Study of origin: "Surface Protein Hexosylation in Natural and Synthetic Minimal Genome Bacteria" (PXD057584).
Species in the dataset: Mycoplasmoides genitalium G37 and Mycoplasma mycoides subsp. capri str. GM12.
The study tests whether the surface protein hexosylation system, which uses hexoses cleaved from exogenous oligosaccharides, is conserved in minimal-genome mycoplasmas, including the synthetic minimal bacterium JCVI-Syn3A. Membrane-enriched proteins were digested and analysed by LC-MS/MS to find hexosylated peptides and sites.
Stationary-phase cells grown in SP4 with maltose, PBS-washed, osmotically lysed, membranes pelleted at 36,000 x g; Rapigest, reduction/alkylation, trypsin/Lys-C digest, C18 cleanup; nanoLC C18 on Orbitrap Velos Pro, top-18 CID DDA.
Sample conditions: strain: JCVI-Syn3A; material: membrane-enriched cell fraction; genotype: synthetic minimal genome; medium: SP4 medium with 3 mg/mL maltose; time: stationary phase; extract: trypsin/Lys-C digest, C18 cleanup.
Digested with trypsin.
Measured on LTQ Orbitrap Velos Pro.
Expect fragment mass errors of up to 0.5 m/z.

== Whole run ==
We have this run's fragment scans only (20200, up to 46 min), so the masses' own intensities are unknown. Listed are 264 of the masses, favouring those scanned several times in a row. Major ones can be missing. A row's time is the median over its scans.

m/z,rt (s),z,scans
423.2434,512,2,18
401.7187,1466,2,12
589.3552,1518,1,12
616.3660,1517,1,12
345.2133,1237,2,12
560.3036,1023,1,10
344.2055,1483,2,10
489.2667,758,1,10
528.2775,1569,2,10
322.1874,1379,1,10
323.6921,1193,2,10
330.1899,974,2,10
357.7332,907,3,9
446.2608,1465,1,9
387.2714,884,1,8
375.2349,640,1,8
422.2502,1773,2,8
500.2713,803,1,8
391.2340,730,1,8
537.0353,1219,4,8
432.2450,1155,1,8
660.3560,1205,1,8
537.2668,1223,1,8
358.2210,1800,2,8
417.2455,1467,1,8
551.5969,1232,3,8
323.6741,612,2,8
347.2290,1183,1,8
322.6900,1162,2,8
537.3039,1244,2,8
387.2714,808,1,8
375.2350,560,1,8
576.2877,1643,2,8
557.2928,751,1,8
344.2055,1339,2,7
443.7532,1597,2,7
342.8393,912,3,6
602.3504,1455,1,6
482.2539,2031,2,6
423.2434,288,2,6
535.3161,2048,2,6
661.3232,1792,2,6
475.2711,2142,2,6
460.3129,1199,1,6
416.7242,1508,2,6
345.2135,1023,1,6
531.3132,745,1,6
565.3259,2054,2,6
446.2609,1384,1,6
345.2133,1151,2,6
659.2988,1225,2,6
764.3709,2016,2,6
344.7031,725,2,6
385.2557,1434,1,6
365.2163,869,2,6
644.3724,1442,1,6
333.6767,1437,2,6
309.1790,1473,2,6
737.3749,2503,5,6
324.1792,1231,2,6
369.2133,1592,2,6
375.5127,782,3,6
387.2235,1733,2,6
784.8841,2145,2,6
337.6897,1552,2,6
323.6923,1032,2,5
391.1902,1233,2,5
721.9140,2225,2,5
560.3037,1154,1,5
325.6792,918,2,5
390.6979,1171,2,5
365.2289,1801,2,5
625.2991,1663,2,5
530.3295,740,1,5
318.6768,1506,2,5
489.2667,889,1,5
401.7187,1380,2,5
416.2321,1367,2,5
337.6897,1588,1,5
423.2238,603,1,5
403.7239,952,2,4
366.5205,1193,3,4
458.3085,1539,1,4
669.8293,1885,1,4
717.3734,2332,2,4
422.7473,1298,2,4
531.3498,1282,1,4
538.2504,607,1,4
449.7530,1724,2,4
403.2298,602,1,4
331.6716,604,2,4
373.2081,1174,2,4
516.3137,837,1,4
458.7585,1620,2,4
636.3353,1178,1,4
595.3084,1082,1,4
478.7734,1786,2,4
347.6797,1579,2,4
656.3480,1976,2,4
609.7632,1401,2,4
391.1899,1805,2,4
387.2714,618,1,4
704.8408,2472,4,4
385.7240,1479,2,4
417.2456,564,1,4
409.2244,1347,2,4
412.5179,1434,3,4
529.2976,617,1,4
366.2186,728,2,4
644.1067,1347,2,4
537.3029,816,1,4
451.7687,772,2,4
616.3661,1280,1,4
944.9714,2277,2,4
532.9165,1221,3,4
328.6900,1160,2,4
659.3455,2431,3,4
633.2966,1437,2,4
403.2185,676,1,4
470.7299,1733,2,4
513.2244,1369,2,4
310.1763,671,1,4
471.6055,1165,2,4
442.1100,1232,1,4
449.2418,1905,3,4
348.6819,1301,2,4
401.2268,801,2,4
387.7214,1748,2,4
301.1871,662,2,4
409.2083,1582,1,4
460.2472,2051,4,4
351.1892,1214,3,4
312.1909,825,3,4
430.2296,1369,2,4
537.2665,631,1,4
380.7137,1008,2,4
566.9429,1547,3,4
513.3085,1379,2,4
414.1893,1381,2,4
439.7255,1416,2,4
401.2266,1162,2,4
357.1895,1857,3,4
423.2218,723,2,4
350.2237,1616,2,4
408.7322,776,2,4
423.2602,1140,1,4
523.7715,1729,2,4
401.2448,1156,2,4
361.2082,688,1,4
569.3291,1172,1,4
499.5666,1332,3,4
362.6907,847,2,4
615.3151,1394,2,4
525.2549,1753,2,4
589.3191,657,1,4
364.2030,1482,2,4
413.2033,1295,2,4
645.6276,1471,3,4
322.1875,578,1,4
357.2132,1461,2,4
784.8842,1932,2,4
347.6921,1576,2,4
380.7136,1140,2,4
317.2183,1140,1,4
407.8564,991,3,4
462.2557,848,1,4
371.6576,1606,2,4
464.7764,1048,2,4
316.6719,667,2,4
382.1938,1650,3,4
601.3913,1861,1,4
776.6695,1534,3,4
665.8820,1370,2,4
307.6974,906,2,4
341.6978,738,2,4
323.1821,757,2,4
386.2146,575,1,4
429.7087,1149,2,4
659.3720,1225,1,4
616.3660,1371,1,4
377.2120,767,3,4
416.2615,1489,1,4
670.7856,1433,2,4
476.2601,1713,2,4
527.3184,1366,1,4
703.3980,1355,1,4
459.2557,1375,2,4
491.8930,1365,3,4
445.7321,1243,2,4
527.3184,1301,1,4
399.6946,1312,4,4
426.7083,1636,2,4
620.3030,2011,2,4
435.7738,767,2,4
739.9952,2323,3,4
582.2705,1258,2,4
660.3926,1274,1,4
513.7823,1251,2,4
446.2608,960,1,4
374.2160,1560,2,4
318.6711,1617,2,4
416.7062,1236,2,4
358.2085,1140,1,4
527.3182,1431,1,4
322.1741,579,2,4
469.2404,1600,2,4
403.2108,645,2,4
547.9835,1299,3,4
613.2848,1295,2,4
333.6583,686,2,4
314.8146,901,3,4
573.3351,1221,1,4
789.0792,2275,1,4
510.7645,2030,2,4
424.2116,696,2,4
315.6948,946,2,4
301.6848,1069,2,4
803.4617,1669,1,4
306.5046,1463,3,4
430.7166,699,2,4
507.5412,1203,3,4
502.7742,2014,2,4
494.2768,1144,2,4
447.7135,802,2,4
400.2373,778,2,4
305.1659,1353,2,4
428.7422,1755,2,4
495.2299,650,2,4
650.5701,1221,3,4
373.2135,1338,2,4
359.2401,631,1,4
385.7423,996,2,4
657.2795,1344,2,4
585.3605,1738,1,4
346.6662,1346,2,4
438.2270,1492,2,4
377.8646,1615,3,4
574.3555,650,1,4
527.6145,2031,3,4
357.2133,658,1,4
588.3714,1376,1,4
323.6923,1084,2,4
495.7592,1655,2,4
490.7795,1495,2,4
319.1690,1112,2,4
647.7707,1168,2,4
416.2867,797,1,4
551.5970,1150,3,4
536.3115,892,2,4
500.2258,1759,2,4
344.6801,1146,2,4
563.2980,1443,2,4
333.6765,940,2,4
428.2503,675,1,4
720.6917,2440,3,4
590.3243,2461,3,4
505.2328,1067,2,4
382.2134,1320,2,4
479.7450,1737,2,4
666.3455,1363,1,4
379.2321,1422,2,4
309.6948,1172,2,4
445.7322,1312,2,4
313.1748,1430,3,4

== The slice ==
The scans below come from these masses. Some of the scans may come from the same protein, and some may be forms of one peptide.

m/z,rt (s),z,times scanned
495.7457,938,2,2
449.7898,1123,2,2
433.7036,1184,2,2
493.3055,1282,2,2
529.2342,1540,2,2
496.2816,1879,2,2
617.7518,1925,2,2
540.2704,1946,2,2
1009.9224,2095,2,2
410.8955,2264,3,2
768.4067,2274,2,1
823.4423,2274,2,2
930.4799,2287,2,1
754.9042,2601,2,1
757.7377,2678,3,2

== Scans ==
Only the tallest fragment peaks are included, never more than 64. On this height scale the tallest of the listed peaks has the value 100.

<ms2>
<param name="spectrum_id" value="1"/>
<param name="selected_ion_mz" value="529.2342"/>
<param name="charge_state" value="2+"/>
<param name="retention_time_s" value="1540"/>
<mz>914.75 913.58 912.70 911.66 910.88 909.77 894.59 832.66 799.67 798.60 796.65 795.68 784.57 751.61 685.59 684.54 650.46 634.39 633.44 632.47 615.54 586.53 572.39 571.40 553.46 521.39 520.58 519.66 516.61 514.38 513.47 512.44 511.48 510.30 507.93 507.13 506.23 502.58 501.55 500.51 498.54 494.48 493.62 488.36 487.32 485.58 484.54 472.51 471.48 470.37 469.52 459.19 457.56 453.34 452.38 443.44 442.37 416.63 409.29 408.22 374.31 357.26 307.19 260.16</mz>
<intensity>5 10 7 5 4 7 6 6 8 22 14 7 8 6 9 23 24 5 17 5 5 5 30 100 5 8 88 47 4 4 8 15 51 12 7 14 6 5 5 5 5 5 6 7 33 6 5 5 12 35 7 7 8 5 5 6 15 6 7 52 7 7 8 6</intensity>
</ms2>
Peptide: SGDNLYTC[+57.0215]K
ID confidence: secure
Not ruled out: none
Protein: HAD ATPase, P-type, IC family protein (TS59_0997, A0AAE2EIK0, Mycoplasma mycoides)
Peak assignments: 260.16 = b_3; 357.26 = b_4-NH3; 374.31 = b_4; 408.22 = y_3; 409.29 = y_3 isotope; 457.56 = y_7 2+; 470.37 = b_5-NH3; 471.48 = b_5-NH3 isotope; 487.32 = b_5; 488.36 = b_5 isotope; 520.58 = precursor-H2O 2+; 553.46 = y_4-H2O; 571.40 = y_4; 572.39 = y_4 isotope; 632.47 = b_6-H2O; 633.44 = b_6-NH3; 634.39 = b_6-NH3 isotope; 650.46 = b_6; 684.54 = y_5; 685.59 = y_5 isotope; 751.61 = b_7; 798.60 = y_6; 799.67 = y_6 isotope; 913.58 = y_7; 914.75 = y_7 isotope

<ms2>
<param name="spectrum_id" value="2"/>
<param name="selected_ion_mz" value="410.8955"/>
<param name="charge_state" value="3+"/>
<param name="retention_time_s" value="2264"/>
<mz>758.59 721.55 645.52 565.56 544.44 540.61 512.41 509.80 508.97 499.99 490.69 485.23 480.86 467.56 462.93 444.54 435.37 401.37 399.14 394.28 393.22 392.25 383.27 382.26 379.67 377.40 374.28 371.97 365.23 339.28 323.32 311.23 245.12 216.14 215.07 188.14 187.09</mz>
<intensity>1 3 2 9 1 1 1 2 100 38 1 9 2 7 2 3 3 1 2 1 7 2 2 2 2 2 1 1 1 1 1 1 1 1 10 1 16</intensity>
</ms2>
Peptide: TLEELTLHFK
ID confidence: secure
Not ruled out: none
Protein: Large ribosomal subunit protein bL9 (rplI, Q6MS27, Mycoplasma mycoides)
Peak assignments: 187.09 = a_2; 215.07 = b_2; 435.37 = y_7-H2O 2+; 444.54 = y_7 2+; 499.99 = y_8-H2O 2+; 508.97 = y_8 2+; 565.56 = y_9 2+

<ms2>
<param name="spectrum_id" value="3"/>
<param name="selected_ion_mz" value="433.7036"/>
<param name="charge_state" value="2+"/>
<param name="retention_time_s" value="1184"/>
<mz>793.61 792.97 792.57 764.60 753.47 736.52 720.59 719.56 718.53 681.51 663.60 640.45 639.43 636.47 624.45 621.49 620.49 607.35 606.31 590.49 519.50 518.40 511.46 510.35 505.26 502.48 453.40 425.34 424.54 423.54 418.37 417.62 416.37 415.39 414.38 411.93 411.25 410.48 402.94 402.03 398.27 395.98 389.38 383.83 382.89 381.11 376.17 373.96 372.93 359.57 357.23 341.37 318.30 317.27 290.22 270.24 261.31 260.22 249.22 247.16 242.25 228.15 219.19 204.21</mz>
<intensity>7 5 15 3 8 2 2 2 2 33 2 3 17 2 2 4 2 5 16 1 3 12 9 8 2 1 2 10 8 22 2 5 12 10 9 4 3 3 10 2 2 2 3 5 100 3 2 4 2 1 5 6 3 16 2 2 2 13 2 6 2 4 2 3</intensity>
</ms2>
Peptide: INEGYDR
ID confidence: favoured
Not ruled out: none
Protein: IstB-like ATP binding family protein (TS59_0675, A0AAE2JTN0, Mycoplasma mycoides), if the peptide is right
Peak assignments: 228.15 = b_2; 357.23 = b_3; 414.38 = b_4; 453.40 = y_3; 510.35 = y_4; 621.49 = y_5-H2O; 639.43 = y_5; 640.45 = y_5 isotope; 753.47 = y_6

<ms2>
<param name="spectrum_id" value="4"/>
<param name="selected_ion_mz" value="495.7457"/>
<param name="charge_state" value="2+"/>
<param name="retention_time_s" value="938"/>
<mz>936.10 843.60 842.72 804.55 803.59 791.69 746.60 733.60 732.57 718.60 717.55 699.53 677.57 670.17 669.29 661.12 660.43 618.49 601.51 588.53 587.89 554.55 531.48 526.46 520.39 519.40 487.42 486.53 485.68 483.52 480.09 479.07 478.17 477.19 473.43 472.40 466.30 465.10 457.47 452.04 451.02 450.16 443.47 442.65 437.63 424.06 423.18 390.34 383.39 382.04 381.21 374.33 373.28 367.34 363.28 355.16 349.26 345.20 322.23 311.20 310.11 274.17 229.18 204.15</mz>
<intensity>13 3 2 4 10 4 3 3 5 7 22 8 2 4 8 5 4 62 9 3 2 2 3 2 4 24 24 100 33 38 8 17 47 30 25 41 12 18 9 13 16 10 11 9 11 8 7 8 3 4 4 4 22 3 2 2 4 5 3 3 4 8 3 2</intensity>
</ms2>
Peptide: SGEVVENTR
ID confidence: secure
Not ruled out: none
Protein: IstB-like ATP binding family protein (TS59_0675, A0AAE2JTN0, Mycoplasma mycoides)
Peak assignments: 274.17 = b_3; 373.28 = b_4; 374.33 = b_4 isotope; 390.34 = y_3; 424.06 = y_7 2+; 443.47 = y_8-H2O 2+; 472.40 = b_5; 486.53 = precursor-H2O 2+; 519.40 = y_4; 520.39 = y_4 isotope; 601.51 = b_6; 618.49 = y_5; 699.53 = y_6-H2O; 717.55 = y_6; 718.60 = y_6 isotope

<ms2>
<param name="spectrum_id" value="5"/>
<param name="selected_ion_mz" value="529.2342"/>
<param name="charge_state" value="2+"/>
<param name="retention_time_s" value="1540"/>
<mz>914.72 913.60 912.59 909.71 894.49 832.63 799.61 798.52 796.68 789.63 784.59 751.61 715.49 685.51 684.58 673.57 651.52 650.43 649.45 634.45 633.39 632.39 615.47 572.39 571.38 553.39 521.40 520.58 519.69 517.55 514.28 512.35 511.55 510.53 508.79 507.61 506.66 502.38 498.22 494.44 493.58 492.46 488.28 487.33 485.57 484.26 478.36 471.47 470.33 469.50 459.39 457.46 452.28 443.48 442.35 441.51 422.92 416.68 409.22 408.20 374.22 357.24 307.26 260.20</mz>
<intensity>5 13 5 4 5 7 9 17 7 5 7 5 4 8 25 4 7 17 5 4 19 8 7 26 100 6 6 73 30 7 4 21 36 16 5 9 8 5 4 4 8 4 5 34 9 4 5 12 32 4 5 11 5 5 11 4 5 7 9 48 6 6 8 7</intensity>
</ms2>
The same precursor as scan 1 and at about the same time. The peaks in common include that scan's b_5, b_6, y_3, y_4, y_5, y_6, y_7 and y_7 2+.
Peptide: SGDNLYTC[+57.0215]K
ID confidence: secure
Not ruled out: none
Protein: HAD ATPase, P-type, IC family protein (TS59_0997, A0AAE2EIK0, Mycoplasma mycoides)
Peak assignments: 260.20 = b_3; 307.26 = y_2; 357.24 = b_4-NH3; 374.22 = b_4; 408.20 = y_3; 409.22 = y_3 isotope; 457.46 = y_7 2+; 459.39 = a_5; 470.33 = b_5-NH3; 471.47 = b_5-NH3 isotope; 487.33 = b_5; 488.28 = b_5 isotope; 520.58 = precursor-H2O 2+; 553.39 = y_4-H2O; 571.38 = y_4; 572.39 = y_4 isotope; 632.39 = b_6-H2O; 633.39 = b_6-NH3; 634.45 = b_6-NH3 isotope; 650.43 = b_6; 651.52 = b_6 isotope; 684.58 = y_5; 685.51 = y_5 isotope; 798.52 = y_6; 799.61 = y_6 isotope; 894.49 = b_8-NH3; 913.60 = y_7; 914.72 = y_7 isotope

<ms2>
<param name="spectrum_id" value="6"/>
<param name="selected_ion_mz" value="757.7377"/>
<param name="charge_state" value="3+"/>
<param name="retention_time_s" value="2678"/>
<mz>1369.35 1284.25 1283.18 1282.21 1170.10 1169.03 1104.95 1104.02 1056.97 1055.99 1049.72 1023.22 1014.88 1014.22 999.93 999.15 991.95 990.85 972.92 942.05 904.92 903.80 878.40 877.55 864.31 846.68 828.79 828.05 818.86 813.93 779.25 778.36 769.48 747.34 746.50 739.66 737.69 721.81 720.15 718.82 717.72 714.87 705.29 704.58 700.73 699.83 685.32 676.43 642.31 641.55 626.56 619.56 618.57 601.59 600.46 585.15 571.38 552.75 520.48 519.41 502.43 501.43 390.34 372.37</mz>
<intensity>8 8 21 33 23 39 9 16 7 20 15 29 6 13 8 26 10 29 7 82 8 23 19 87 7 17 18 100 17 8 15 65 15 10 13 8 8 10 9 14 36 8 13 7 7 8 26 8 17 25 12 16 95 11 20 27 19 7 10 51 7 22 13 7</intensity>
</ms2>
Relative to scan 4, this peptide measures about 1280.71 Da heavier. Shared peaks include that scan's y_3, y_4, y_5 and y_6.
Peptide: NIETLIAHYIISGEVVENTR
ID confidence: secure
Not ruled out: none
Protein: IstB-like ATP binding family protein (TS59_0675, A0AAE2JTN0, Mycoplasma mycoides)
Peak assignments: 372.37 = y_3-H2O; 390.34 = y_3; 519.41 = y_4; 520.48 = y_4 isotope; 552.75 = y_10 2+; 585.15 = b_10 2+; 618.57 = y_5; 619.56 = y_5 isotope; 641.55 = b_11 2+; 685.32 = b_12 2+; 704.58 = b_13-H2O 2+; 717.72 = y_6; 718.82 = y_6 isotope; 720.15 = y_19 3+; 737.69 = b_7-H2O; 778.36 = b_14 2+; 818.86 = b_15-H2O 2+; 828.79 = y_7-H2O; 846.68 = y_7; 903.80 = y_8; 904.92 = y_8 isotope; 972.92 = y_9-H2O; 990.85 = y_9; 991.95 = y_9 isotope; 1055.99 = b_9; 1056.97 = b_9 isotope; 1104.02 = y_10; 1104.95 = y_10 isotope; 1169.03 = b_10; 1170.10 = b_10 isotope; 1282.21 = b_11; 1283.18 = b_11 isotope

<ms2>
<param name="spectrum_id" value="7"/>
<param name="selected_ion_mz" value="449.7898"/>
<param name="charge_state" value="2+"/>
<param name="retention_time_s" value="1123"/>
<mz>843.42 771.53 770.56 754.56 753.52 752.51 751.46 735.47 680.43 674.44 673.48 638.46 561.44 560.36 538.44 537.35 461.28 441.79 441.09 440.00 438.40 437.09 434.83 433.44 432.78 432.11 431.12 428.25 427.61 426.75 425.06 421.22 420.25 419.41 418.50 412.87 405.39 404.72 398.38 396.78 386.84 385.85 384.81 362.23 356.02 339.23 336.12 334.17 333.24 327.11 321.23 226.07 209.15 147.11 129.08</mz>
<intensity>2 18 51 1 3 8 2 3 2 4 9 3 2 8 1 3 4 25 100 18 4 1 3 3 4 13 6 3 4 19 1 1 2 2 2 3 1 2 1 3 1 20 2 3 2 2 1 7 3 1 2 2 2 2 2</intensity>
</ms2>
Peptide: KPIVVTNK
ID confidence: secure
Not ruled out: none
Protein: DNA topoisomerase 1 (topA, A0AAE2JT16, Mycoplasma mycoides)
Peak assignments: 129.08 = y_1-H2O; 147.11 = y_1; 226.07 = b_2; 362.23 = y_3; 385.85 = y_7 2+; 438.40 = b_4; 441.09 = precursor-H2O 2+; 461.28 = y_4; 537.35 = b_5; 560.36 = y_5; 561.44 = y_5 isotope; 638.46 = b_6; 673.48 = y_6; 674.44 = y_6 isotope; 735.47 = b_7-NH3; 770.56 = y_7; 771.53 = y_7 isotope

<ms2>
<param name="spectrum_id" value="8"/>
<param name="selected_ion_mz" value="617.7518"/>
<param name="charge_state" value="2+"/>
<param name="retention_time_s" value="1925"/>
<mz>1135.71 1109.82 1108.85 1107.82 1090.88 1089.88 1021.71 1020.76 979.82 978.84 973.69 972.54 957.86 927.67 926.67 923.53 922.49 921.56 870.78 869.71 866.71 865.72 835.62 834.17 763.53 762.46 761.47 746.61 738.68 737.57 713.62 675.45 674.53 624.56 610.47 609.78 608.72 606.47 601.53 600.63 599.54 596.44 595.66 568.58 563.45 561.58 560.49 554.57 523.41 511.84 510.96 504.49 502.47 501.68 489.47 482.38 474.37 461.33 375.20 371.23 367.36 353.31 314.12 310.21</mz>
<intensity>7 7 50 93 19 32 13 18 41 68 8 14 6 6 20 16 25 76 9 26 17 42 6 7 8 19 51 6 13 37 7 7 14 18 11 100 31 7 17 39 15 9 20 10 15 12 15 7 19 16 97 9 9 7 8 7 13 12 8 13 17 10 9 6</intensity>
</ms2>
Peptide: VDVC[+57.0215]SNC[+57.0215]HPF
ID confidence: secure
Not ruled out: none
Protein: 50S ribosomal protein L31 (rpmE, A0AAE2EJ16, Mycoplasma mycoides)
Peak assignments: 314.12 = b_3; 461.33 = y_7 2+; 474.37 = b_4; 510.96 = y_8 2+; 560.49 = y_4; 568.58 = y_9 2+; 608.72 = precursor-H2O 2+; 674.53 = y_5; 761.47 = y_6; 762.46 = y_6 isotope; 835.62 = b_7; 921.56 = y_7; 922.49 = y_7 isotope; 972.54 = b_8; 973.69 = b_8 isotope; 1020.76 = y_8; 1021.71 = y_8 isotope; 1135.71 = y_9

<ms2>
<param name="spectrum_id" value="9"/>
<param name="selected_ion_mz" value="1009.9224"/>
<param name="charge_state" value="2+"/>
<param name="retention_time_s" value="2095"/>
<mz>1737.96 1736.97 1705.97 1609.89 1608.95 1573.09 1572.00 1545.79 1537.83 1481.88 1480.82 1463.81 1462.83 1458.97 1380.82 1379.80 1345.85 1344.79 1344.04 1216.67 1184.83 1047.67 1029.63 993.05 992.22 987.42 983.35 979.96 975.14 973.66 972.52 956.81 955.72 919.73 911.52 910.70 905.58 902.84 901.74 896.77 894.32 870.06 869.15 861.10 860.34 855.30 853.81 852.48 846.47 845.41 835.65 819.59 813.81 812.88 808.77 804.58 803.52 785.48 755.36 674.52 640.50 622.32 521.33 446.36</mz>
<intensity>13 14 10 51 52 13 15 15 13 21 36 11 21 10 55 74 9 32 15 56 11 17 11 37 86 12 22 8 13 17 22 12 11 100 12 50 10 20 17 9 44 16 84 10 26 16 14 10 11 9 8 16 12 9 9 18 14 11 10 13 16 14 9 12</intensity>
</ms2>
Against scan 8, the neutral mass is about 784.34 Da heavier. Shared peaks include scan 8's b_7 and b_8. Moved by the same mass, divided by the ion's charge: scan 8's y_4 to 1344.79 (y_11 here), y_6 to 1545.79 (y_13 here), y_7 to 1705.97 (y_14 here), y_7 2+ to 853.81 (y_14 2+ here).
Peptide: VDVC[+57.0215]SNC[+57.0215]HPFYTGAQTY
ID confidence: secure
Not ruled out: none
Protein: 50S ribosomal protein L31 (rpmE, A0AAE2EJ16, Mycoplasma mycoides)
Peak assignments: 446.36 = a_4; 521.33 = y_5-H2O; 640.50 = y_6; 785.48 = y_7-H2O; 803.52 = y_7; 835.65 = b_7; 853.81 = y_14 2+; 869.15 = b_15 2+; 919.73 = b_16 2+; 972.52 = b_8; 973.66 = b_8 isotope; 1029.63 = y_9-H2O; 1047.67 = y_9; 1184.83 = y_10; 1216.67 = b_10; 1344.79 = y_11; 1345.85 = y_11 isotope; 1379.80 = b_11; 1380.82 = b_11 isotope; 1462.83 = b_12-H2O; 1480.82 = b_12; 1481.88 = b_12 isotope; 1537.83 = b_13; 1545.79 = y_13; 1608.95 = b_14; 1609.89 = b_14 isotope; 1705.97 = y_14; 1736.97 = b_15; 1737.96 = b_15 isotope

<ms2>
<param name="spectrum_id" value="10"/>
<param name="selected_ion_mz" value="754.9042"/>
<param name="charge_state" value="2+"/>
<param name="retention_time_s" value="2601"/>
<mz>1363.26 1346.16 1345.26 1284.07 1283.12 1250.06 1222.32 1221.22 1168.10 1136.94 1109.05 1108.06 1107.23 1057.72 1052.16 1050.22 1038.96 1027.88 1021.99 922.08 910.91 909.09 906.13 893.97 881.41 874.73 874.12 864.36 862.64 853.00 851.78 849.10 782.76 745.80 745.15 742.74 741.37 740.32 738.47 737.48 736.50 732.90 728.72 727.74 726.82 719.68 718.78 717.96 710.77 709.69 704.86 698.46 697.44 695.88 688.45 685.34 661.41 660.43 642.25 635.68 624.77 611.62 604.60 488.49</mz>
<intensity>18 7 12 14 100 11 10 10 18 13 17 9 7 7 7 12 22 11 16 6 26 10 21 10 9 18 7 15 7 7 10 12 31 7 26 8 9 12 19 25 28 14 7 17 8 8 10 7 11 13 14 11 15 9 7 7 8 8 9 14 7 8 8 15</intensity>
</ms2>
Peptide: IIDEQQFFDLLK
ID confidence: secure
Not ruled out: none
Protein: DNA ligase (ligA, Q6MSK8, Mycoplasma mycoides)
Peak assignments: 488.49 = y_4; 635.68 = y_5; 642.25 = y_10 2+; 709.69 = b_6-H2O; 727.74 = b_6; 728.72 = b_6 isotope; 782.76 = y_6; 874.73 = b_7; 910.91 = y_7; 1021.99 = b_8 or y_8-NH3; 1038.96 = y_8; 1136.94 = b_9; 1168.10 = y_9; 1250.06 = b_10; 1283.12 = y_10; 1284.07 = y_10 isotope

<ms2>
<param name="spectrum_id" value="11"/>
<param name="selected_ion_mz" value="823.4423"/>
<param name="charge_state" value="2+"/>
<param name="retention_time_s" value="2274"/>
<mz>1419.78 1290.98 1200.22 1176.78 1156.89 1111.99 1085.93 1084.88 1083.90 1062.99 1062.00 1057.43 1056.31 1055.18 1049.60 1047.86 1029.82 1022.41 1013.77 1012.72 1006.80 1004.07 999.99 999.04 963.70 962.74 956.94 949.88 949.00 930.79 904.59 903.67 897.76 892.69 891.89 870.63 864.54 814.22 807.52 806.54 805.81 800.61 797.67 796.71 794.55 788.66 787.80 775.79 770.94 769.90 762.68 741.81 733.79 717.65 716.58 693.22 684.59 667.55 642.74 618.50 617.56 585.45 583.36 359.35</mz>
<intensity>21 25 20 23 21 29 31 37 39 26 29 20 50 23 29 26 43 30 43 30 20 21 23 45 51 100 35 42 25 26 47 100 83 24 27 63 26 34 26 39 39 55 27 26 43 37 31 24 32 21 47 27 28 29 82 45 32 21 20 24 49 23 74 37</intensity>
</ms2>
Peptide: IIENDVFVVNDQIK
ID confidence: secure
Not ruled out: none
Protein: HAD ATPase, P-type, IC family protein (TS59_0997, A0AAE2EIK0, Mycoplasma mycoides)
Peak assignments: 585.45 = b_5; 617.56 = y_5; 618.50 = y_5 isotope; 667.55 = b_6-NH3; 684.59 = b_6; 716.58 = y_6; 717.65 = y_6 isotope; 797.67 = y_7-H2O; 930.79 = b_8; 962.74 = y_8; 963.70 = y_8 isotope; 1012.72 = b_9-NH3; 1029.82 = b_9; 1062.00 = y_9; 1176.78 = y_10; 1290.98 = y_11; 1419.78 = y_12

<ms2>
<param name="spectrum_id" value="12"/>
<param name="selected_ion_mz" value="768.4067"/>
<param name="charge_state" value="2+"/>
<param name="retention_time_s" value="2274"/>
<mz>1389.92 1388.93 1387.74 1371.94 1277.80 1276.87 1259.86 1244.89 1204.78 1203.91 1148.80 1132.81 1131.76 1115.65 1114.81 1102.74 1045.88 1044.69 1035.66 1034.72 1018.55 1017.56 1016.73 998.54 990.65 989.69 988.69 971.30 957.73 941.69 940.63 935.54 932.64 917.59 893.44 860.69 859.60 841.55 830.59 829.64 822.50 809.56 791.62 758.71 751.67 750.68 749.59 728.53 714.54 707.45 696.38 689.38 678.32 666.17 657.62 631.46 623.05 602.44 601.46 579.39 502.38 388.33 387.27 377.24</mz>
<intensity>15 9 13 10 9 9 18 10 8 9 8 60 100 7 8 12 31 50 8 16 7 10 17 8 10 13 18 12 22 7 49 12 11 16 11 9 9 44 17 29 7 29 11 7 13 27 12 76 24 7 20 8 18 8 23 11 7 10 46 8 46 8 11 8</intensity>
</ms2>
Peptide: FGSISSQDIVNQLK
ID confidence: secure
Not ruled out: none
Protein: Large ribosomal subunit protein bL9 (rplI, Q6MS27, Mycoplasma mycoides)
Peak assignments: 377.24 = a_4; 387.27 = b_4-H2O; 502.38 = y_4; 579.39 = b_6; 601.46 = y_5; 602.44 = y_5 isotope; 623.05 = y_11 2+; 689.38 = b_7-H2O; 707.45 = b_7; 714.54 = y_6; 822.50 = b_8; 829.64 = y_7; 830.59 = y_7 isotope; 917.59 = b_9-H2O; 935.54 = b_9; 940.63 = y_8-NH3; 941.69 = y_8-NH3 isotope; 957.73 = y_8; 1016.73 = b_10-H2O; 1017.56 = b_10-H2O isotope; 1034.72 = b_10; 1035.66 = b_10 isotope; 1044.69 = y_9; 1045.88 = y_9 isotope; 1114.81 = y_10-NH3; 1115.65 = y_10-NH3 isotope; 1131.76 = y_10; 1132.81 = y_10 isotope; 1148.80 = b_11; 1244.89 = y_11; 1259.86 = b_12-NH3; 1276.87 = b_12; 1277.80 = b_12 isotope; 1371.94 = b_13-H2O or y_13-NH3; 1389.92 = b_13

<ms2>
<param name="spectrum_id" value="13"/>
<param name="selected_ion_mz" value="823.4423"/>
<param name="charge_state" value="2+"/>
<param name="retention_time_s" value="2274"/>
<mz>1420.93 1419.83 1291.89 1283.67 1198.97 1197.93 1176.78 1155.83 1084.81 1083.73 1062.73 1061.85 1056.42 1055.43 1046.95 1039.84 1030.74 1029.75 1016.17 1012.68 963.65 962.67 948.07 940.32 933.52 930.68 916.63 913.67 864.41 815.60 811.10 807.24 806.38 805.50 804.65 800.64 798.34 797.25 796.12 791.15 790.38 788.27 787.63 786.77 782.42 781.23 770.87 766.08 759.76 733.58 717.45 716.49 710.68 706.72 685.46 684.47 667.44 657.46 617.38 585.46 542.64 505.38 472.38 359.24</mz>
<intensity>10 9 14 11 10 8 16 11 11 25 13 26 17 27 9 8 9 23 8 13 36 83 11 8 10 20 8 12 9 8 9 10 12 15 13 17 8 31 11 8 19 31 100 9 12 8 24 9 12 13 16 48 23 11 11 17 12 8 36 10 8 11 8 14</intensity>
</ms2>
Same precursor as scan 11 and at about the same time. The peaks in common include scan 11's b_8, b_9, y_5, y_6, y_8, y_9, y_10 and y_12.
Peptide: IIENDVFVVNDQIK
ID confidence: secure
Not ruled out: none
Protein: HAD ATPase, P-type, IC family protein (TS59_0997, A0AAE2EIK0, Mycoplasma mycoides)
Peak assignments: 585.46 = b_5; 617.38 = y_5; 667.44 = b_6-NH3; 684.47 = b_6; 710.68 = y_12 2+; 716.49 = y_6; 717.45 = y_6 isotope; 815.60 = y_7; 913.67 = b_8-NH3; 930.68 = b_8; 962.67 = y_8; 963.65 = y_8 isotope; 1012.68 = b_9-NH3; 1029.75 = b_9; 1030.74 = b_9 isotope; 1061.85 = y_9; 1062.73 = y_9 isotope; 1176.78 = y_10; 1419.83 = y_12

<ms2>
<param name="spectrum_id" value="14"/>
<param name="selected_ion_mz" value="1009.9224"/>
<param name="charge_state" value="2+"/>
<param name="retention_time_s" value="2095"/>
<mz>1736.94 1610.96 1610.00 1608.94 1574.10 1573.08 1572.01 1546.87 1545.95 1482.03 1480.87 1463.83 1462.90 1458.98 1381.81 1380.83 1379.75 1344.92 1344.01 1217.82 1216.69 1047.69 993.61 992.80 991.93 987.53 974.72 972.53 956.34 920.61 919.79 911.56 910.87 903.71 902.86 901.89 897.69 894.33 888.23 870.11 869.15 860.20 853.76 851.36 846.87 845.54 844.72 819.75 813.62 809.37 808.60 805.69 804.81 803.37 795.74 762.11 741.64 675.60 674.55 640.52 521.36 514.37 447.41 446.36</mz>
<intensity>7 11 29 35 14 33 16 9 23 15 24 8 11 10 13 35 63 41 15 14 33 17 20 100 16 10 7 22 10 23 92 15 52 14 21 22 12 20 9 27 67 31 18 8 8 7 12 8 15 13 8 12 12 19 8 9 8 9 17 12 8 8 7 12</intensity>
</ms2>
The same precursor as scan 9 and at about the same time. Recurring here: scan 9's b_15 2+, b_16 2+, y_6, y_7, y_9, y_11, y_13 and y_14 2+.
Peptide: VDVC[+57.0215]SNC[+57.0215]HPFYTGAQTY
ID confidence: secure
Not ruled out: none
Protein: 50S ribosomal protein L31 (rpmE, A0AAE2EJ16, Mycoplasma mycoides)
Peak assignments: 446.36 = a_4; 521.36 = y_5-H2O; 640.52 = y_6; 803.37 = y_7; 853.76 = y_14 2+; 869.15 = b_15 2+; 919.79 = b_16 2+; 972.53 = b_8; 1047.69 = y_9; 1216.69 = b_10; 1217.82 = b_10 isotope; 1344.92 = y_11; 1379.75 = b_11; 1380.83 = b_11 isotope; 1458.98 = y_12; 1462.90 = b_12-H2O; 1463.83 = b_12-H2O isotope; 1480.87 = b_12; 1482.03 = b_12 isotope; 1545.95 = y_13; 1546.87 = y_13 isotope; 1608.94 = b_14; 1610.00 = b_14 isotope; 1736.94 = b_15

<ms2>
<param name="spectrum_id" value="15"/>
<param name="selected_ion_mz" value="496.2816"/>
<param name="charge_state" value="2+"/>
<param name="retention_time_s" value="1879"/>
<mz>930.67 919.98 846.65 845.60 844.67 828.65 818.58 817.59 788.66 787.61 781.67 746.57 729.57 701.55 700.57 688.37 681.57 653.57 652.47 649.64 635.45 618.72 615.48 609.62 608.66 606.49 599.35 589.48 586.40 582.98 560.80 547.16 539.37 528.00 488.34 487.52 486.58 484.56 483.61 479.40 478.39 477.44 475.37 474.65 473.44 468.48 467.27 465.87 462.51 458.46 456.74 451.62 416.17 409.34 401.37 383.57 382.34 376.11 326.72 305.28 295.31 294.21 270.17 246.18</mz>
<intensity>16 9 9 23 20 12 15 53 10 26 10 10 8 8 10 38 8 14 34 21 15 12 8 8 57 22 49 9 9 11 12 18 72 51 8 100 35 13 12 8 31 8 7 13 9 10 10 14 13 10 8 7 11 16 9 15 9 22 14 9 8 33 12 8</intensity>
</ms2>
Peptide: FGSNQIVVK
ID confidence: probable
Not ruled out: none
Protein: HAD ATPase, P-type, IC family protein (TS59_0997, A0AAE2EIK0, Mycoplasma mycoides)
Peak assignments: 246.18 = y_2; 458.46 = y_4; 487.52 = precursor-H2O 2+; 586.40 = y_5; 700.57 = y_6; 729.57 = b_7-NH3; 746.57 = b_7; 787.61 = y_7; 788.66 = y_7 isotope; 844.67 = y_8; 845.60 = b_8; 846.65 = b_8 isotope

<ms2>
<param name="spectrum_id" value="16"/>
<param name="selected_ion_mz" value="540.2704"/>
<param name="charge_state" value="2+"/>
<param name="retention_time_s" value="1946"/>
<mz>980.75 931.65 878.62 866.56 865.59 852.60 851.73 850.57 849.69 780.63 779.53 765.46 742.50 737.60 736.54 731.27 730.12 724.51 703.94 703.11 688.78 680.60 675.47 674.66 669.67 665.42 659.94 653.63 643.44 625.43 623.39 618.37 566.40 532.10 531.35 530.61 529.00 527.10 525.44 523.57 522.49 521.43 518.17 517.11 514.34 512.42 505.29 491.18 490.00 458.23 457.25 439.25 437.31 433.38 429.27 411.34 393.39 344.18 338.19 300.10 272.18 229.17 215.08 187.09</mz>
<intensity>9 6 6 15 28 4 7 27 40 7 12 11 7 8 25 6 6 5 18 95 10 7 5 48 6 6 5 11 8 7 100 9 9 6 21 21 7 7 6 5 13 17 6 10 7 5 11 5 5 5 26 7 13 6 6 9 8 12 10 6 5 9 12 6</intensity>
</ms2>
Peptide: VDELGEVYR
ID confidence: secure
Not ruled out: none
Protein: DNA topoisomerase 1 (topA, A0AAE2JT16, Mycoplasma mycoides)
Peak assignments: 187.09 = a_2; 215.08 = b_2; 338.19 = y_2; 344.18 = b_3; 429.27 = a_4; 433.38 = y_7 2+; 437.31 = y_3; 439.25 = b_4-H2O; 457.25 = b_4; 458.23 = b_4 isotope; 514.34 = b_5; 531.35 = precursor-H2O 2+; 566.40 = y_4; 623.39 = y_5; 625.43 = b_6-H2O; 643.44 = b_6; 724.51 = b_7-H2O; 736.54 = y_6; 737.60 = y_6 isotope; 742.50 = b_7; 865.59 = y_7; 866.56 = y_7 isotope

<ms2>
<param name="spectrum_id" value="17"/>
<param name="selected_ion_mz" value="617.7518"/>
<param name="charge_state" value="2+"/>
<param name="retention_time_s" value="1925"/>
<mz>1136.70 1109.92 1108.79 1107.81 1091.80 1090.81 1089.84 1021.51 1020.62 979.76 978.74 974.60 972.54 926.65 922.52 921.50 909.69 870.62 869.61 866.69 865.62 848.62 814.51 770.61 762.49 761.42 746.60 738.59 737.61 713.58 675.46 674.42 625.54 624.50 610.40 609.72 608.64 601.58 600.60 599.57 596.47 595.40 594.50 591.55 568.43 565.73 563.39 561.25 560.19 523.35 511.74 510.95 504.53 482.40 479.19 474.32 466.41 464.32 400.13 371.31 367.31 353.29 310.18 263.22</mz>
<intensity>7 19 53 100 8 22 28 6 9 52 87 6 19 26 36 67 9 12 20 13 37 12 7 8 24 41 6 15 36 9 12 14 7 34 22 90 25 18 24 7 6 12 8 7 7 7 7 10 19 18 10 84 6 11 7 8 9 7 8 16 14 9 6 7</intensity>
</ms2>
The same precursor as scan 8 and at about the same time. The peaks in common include scan 8's b_8, y_4, y_5, y_6, y_7, y_8, y_8 2+ and y_9 2+.
Peptide: VDVC[+57.0215]SNC[+57.0215]HPF
ID confidence: secure
Not ruled out: none
Protein: 50S ribosomal protein L31 (rpmE, A0AAE2EJ16, Mycoplasma mycoides)
Peak assignments: 263.22 = y_2; 400.13 = y_3; 474.32 = b_4; 510.95 = y_8 2+; 560.19 = y_4; 568.43 = y_9 2+; 609.72 = precursor-NH3 2+; 674.42 = y_5; 761.42 = y_6; 762.49 = y_6 isotope; 921.50 = y_7; 922.52 = y_7 isotope; 972.54 = b_8; 1020.62 = y_8; 1021.51 = y_8 isotope

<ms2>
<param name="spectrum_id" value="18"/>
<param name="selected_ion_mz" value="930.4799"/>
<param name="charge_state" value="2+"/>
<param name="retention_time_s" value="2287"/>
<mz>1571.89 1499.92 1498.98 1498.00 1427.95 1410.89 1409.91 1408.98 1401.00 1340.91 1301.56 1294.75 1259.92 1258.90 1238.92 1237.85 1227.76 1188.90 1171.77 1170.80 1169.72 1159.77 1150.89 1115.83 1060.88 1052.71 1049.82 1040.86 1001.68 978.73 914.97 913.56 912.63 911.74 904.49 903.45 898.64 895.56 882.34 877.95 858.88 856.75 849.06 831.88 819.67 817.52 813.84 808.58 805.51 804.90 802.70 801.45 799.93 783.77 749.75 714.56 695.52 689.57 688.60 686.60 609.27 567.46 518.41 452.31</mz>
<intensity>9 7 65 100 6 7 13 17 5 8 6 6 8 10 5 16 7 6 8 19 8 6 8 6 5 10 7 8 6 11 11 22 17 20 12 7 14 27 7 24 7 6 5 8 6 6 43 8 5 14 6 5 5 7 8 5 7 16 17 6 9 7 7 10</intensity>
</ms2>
Peptide: SFKPYSTAGLLQDGFTK
ID confidence: secure
Not ruled out: none
Protein: DNA topoisomerase 1 (topA, A0AAE2JT16, Mycoplasma mycoides)
Peak assignments: 452.31 = y_4; 567.46 = y_5; 695.52 = y_6; 749.75 = y_14 2+; 808.58 = y_7; 813.84 = y_15 2+; 978.73 = y_9; 1049.82 = y_10; 1052.71 = b_10; 1150.89 = y_11; 1237.85 = y_12; 1238.92 = y_12 isotope; 1401.00 = y_13; 1408.98 = b_13; 1409.91 = b_13 isotope; 1498.00 = y_14; 1498.98 = y_14 isotope

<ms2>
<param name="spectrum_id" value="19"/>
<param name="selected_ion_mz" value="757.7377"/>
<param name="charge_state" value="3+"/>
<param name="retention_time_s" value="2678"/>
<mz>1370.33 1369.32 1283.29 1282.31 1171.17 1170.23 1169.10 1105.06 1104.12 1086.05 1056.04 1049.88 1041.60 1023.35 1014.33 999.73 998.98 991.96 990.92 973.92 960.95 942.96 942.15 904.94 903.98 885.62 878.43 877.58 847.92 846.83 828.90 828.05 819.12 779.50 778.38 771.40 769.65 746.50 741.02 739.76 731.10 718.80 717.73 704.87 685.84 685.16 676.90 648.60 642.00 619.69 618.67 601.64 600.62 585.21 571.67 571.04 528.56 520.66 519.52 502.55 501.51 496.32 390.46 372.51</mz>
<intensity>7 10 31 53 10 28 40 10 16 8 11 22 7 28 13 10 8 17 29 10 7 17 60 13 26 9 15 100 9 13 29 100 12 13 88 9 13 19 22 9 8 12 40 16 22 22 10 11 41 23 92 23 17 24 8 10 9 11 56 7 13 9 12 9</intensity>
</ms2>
The same precursor as scan 6 and at about the same time. Recurring here: that scan's b_12 2+, b_14 2+, y_3, y_4, y_5, y_6, y_7 and y_9.
Peptide: NIETLIAHYIISGEVVENTR
ID confidence: probable
Not ruled out: none
Protein: IstB-like ATP binding family protein (TS59_0675, A0AAE2JTN0, Mycoplasma mycoides)
Peak assignments: 372.51 = y_3-H2O; 390.46 = y_3; 501.51 = y_4-H2O; 519.52 = y_4; 520.66 = y_4 isotope; 528.56 = b_9 2+; 571.67 = b_5; 585.21 = b_10 2+; 601.64 = y_5-NH3; 618.67 = y_5; 619.69 = y_5 isotope; 685.16 = b_12 2+; 704.87 = b_13-H2O 2+; 717.73 = y_6; 718.80 = y_6 isotope; 778.38 = b_14 2+; 846.83 = y_7; 847.92 = y_7 isotope; 990.92 = y_9; 991.96 = y_9 isotope; 998.98 = b_18 2+; 1169.10 = b_10; 1170.23 = b_10 isotope

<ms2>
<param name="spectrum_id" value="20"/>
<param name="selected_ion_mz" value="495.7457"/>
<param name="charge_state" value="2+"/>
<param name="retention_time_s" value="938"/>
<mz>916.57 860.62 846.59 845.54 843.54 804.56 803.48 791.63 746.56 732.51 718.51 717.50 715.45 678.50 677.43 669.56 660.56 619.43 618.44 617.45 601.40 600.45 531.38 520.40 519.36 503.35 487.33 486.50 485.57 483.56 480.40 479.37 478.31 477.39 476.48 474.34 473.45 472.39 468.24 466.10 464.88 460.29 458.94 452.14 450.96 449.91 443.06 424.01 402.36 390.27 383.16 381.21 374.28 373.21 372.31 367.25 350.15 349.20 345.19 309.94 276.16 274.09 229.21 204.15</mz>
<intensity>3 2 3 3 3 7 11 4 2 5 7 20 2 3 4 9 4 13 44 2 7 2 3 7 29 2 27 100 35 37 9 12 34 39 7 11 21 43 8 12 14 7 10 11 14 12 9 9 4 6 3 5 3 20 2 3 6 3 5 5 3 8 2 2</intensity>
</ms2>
The same precursor as scan 4 and at about the same time. Recurring here: that scan's b_3, b_4, b_5, y_3, y_4, y_5, y_6 and y_7 2+.
Peptide: SGEVVENTR
ID confidence: secure
Not ruled out: none
Protein: IstB-like ATP binding family protein (TS59_0675, A0AAE2JTN0, Mycoplasma mycoides)
Peak assignments: 274.09 = b_3; 276.16 = y_2; 372.31 = y_3-H2O; 373.21 = b_4; 374.28 = b_4 isotope; 390.27 = y_3; 424.01 = y_7 2+; 472.39 = b_5; 486.50 = precursor-H2O 2+; 519.36 = y_4; 520.40 = y_4 isotope; 600.45 = y_5-H2O; 618.44 = y_5; 619.43 = y_5 isotope; 715.45 = b_7; 717.50 = y_6; 718.51 = y_6 isotope

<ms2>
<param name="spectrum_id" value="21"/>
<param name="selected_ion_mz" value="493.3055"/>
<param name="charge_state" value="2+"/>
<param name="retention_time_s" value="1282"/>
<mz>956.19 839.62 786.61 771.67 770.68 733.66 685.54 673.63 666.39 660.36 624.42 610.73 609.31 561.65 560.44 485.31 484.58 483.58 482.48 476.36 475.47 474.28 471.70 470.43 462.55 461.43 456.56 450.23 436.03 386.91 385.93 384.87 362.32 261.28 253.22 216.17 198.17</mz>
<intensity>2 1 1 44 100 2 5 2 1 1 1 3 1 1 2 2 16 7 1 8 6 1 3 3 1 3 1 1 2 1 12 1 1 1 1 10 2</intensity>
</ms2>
Against scan 7, the neutral mass is about 87.03 Da heavier. Recurring here: scan 7's y_4, y_7 and y_7 2+.
Peptide: SKPIVVTNK
ID confidence: secure
Not ruled out: none
Protein: DNA topoisomerase 1 (topA, A0AAE2JT16, Mycoplasma mycoides)
Peak assignments: 198.17 = b_2-H2O; 216.17 = b_2; 385.93 = y_7 2+; 461.43 = y_4; 484.58 = precursor-H2O 2+; 770.68 = y_7; 771.67 = y_7 isotope

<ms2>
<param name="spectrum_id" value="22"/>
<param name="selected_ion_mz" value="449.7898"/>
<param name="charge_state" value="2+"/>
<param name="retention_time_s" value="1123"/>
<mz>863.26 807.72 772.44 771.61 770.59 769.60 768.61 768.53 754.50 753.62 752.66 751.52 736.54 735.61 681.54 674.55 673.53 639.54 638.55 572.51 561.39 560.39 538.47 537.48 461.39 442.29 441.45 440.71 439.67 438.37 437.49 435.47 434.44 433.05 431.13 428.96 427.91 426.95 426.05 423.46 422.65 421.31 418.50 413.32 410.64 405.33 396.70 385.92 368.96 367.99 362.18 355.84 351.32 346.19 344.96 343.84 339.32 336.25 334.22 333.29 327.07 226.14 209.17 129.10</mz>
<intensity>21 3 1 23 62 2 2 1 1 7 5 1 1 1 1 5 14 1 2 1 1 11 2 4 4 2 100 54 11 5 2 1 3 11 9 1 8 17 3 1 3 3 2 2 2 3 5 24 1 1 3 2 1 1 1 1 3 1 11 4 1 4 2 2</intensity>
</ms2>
The same precursor as scan 7 and at about the same time. The peaks in common include that scan's b_4, b_5, y_3, y_4, y_5, y_6, y_7 and y_7 2+.
Peptide: KPIVVTNK
ID confidence: secure
Not ruled out: none
Protein: DNA topoisomerase 1 (topA, A0AAE2JT16, Mycoplasma mycoides)
Peak assignments: 226.14 = b_2; 339.32 = b_3; 362.18 = y_3; 385.92 = y_7 2+; 421.31 = b_4-NH3; 438.37 = b_4; 440.71 = precursor-H2O 2+; 461.39 = y_4; 537.48 = b_5; 560.39 = y_5; 561.39 = y_5 isotope; 673.53 = y_6; 674.55 = y_6 isotope; 753.62 = y_7-NH3; 754.50 = y_7-NH3 isotope; 770.59 = y_7; 771.61 = y_7 isotope

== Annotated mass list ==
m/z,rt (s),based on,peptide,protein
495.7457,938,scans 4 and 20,SGEVVENTR,IstB-like ATP binding family protein (A0AAE2JTN0)
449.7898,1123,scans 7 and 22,KPIVVTNK,topA
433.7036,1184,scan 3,INEGYDR (uncertain),"IstB-like ATP binding family protein (A0AAE2JTN0), if the peptide is right"
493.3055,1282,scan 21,SKPIVVTNK,topA
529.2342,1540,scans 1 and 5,SGDNLYTC[+57.0215]K,"HAD ATPase, P-type, IC family protein (A0AAE2EIK0)"
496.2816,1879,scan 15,FGSNQIVVK,"HAD ATPase, P-type, IC family protein (A0AAE2EIK0)"
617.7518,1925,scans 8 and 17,VDVC[+57.0215]SNC[+57.0215]HPF,rpmE
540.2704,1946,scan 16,VDELGEVYR,topA
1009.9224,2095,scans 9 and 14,VDVC[+57.0215]SNC[+57.0215]HPFYTGAQTY,rpmE
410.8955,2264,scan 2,TLEELTLHFK,rplI
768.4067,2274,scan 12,FGSISSQDIVNQLK,rplI
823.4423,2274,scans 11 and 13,IIENDVFVVNDQIK,"HAD ATPase, P-type, IC family protein (A0AAE2EIK0)"
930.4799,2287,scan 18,SFKPYSTAGLLQDGFTK,topA
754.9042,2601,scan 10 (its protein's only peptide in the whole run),IIDEQQFFDLLK,ligA (rests on one peptide)
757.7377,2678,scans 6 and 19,NIETLIAHYIISGEVVENTR,IstB-like ATP binding family protein (A0AAE2JTN0)

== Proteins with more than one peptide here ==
- Scans 1, 5, 11, 13 and 15: 3 peptides of HAD ATPase, P-type, IC family protein (TS59_0997, A0AAE2EIK0, Mycoplasma mycoides). These scans cover residues 53-61, 136-149 and 545-553 of its 885 residues.
- Scans 2 and 12: 2 peptides of Large ribosomal subunit protein bL9 (rplI, Q6MS27, Mycoplasma mycoides). These scans cover residues 71-80 and 89-102 of its 153 residues.
- Scans 4, 6, 19 and 20: 2 peptides of IstB-like ATP binding family protein (TS59_0675, A0AAE2JTN0, Mycoplasma mycoides). These scans cover residues 675-694 of its 713 residues. Scan 3 may belong here too.
- Scans 7, 16, 18, 21 and 22: 4 peptides of DNA topoisomerase 1 (topA, A0AAE2JT16, Mycoplasma mycoides). These scans cover residues 236-244, 257-273 and 509-517 of its 643 residues.
- Scans 8, 9, 14 and 17: 2 peptides of 50S ribosomal protein L31 (rpmE, A0AAE2EJ16, Mycoplasma mycoides). These scans cover residues 37-53 of its 92 residues.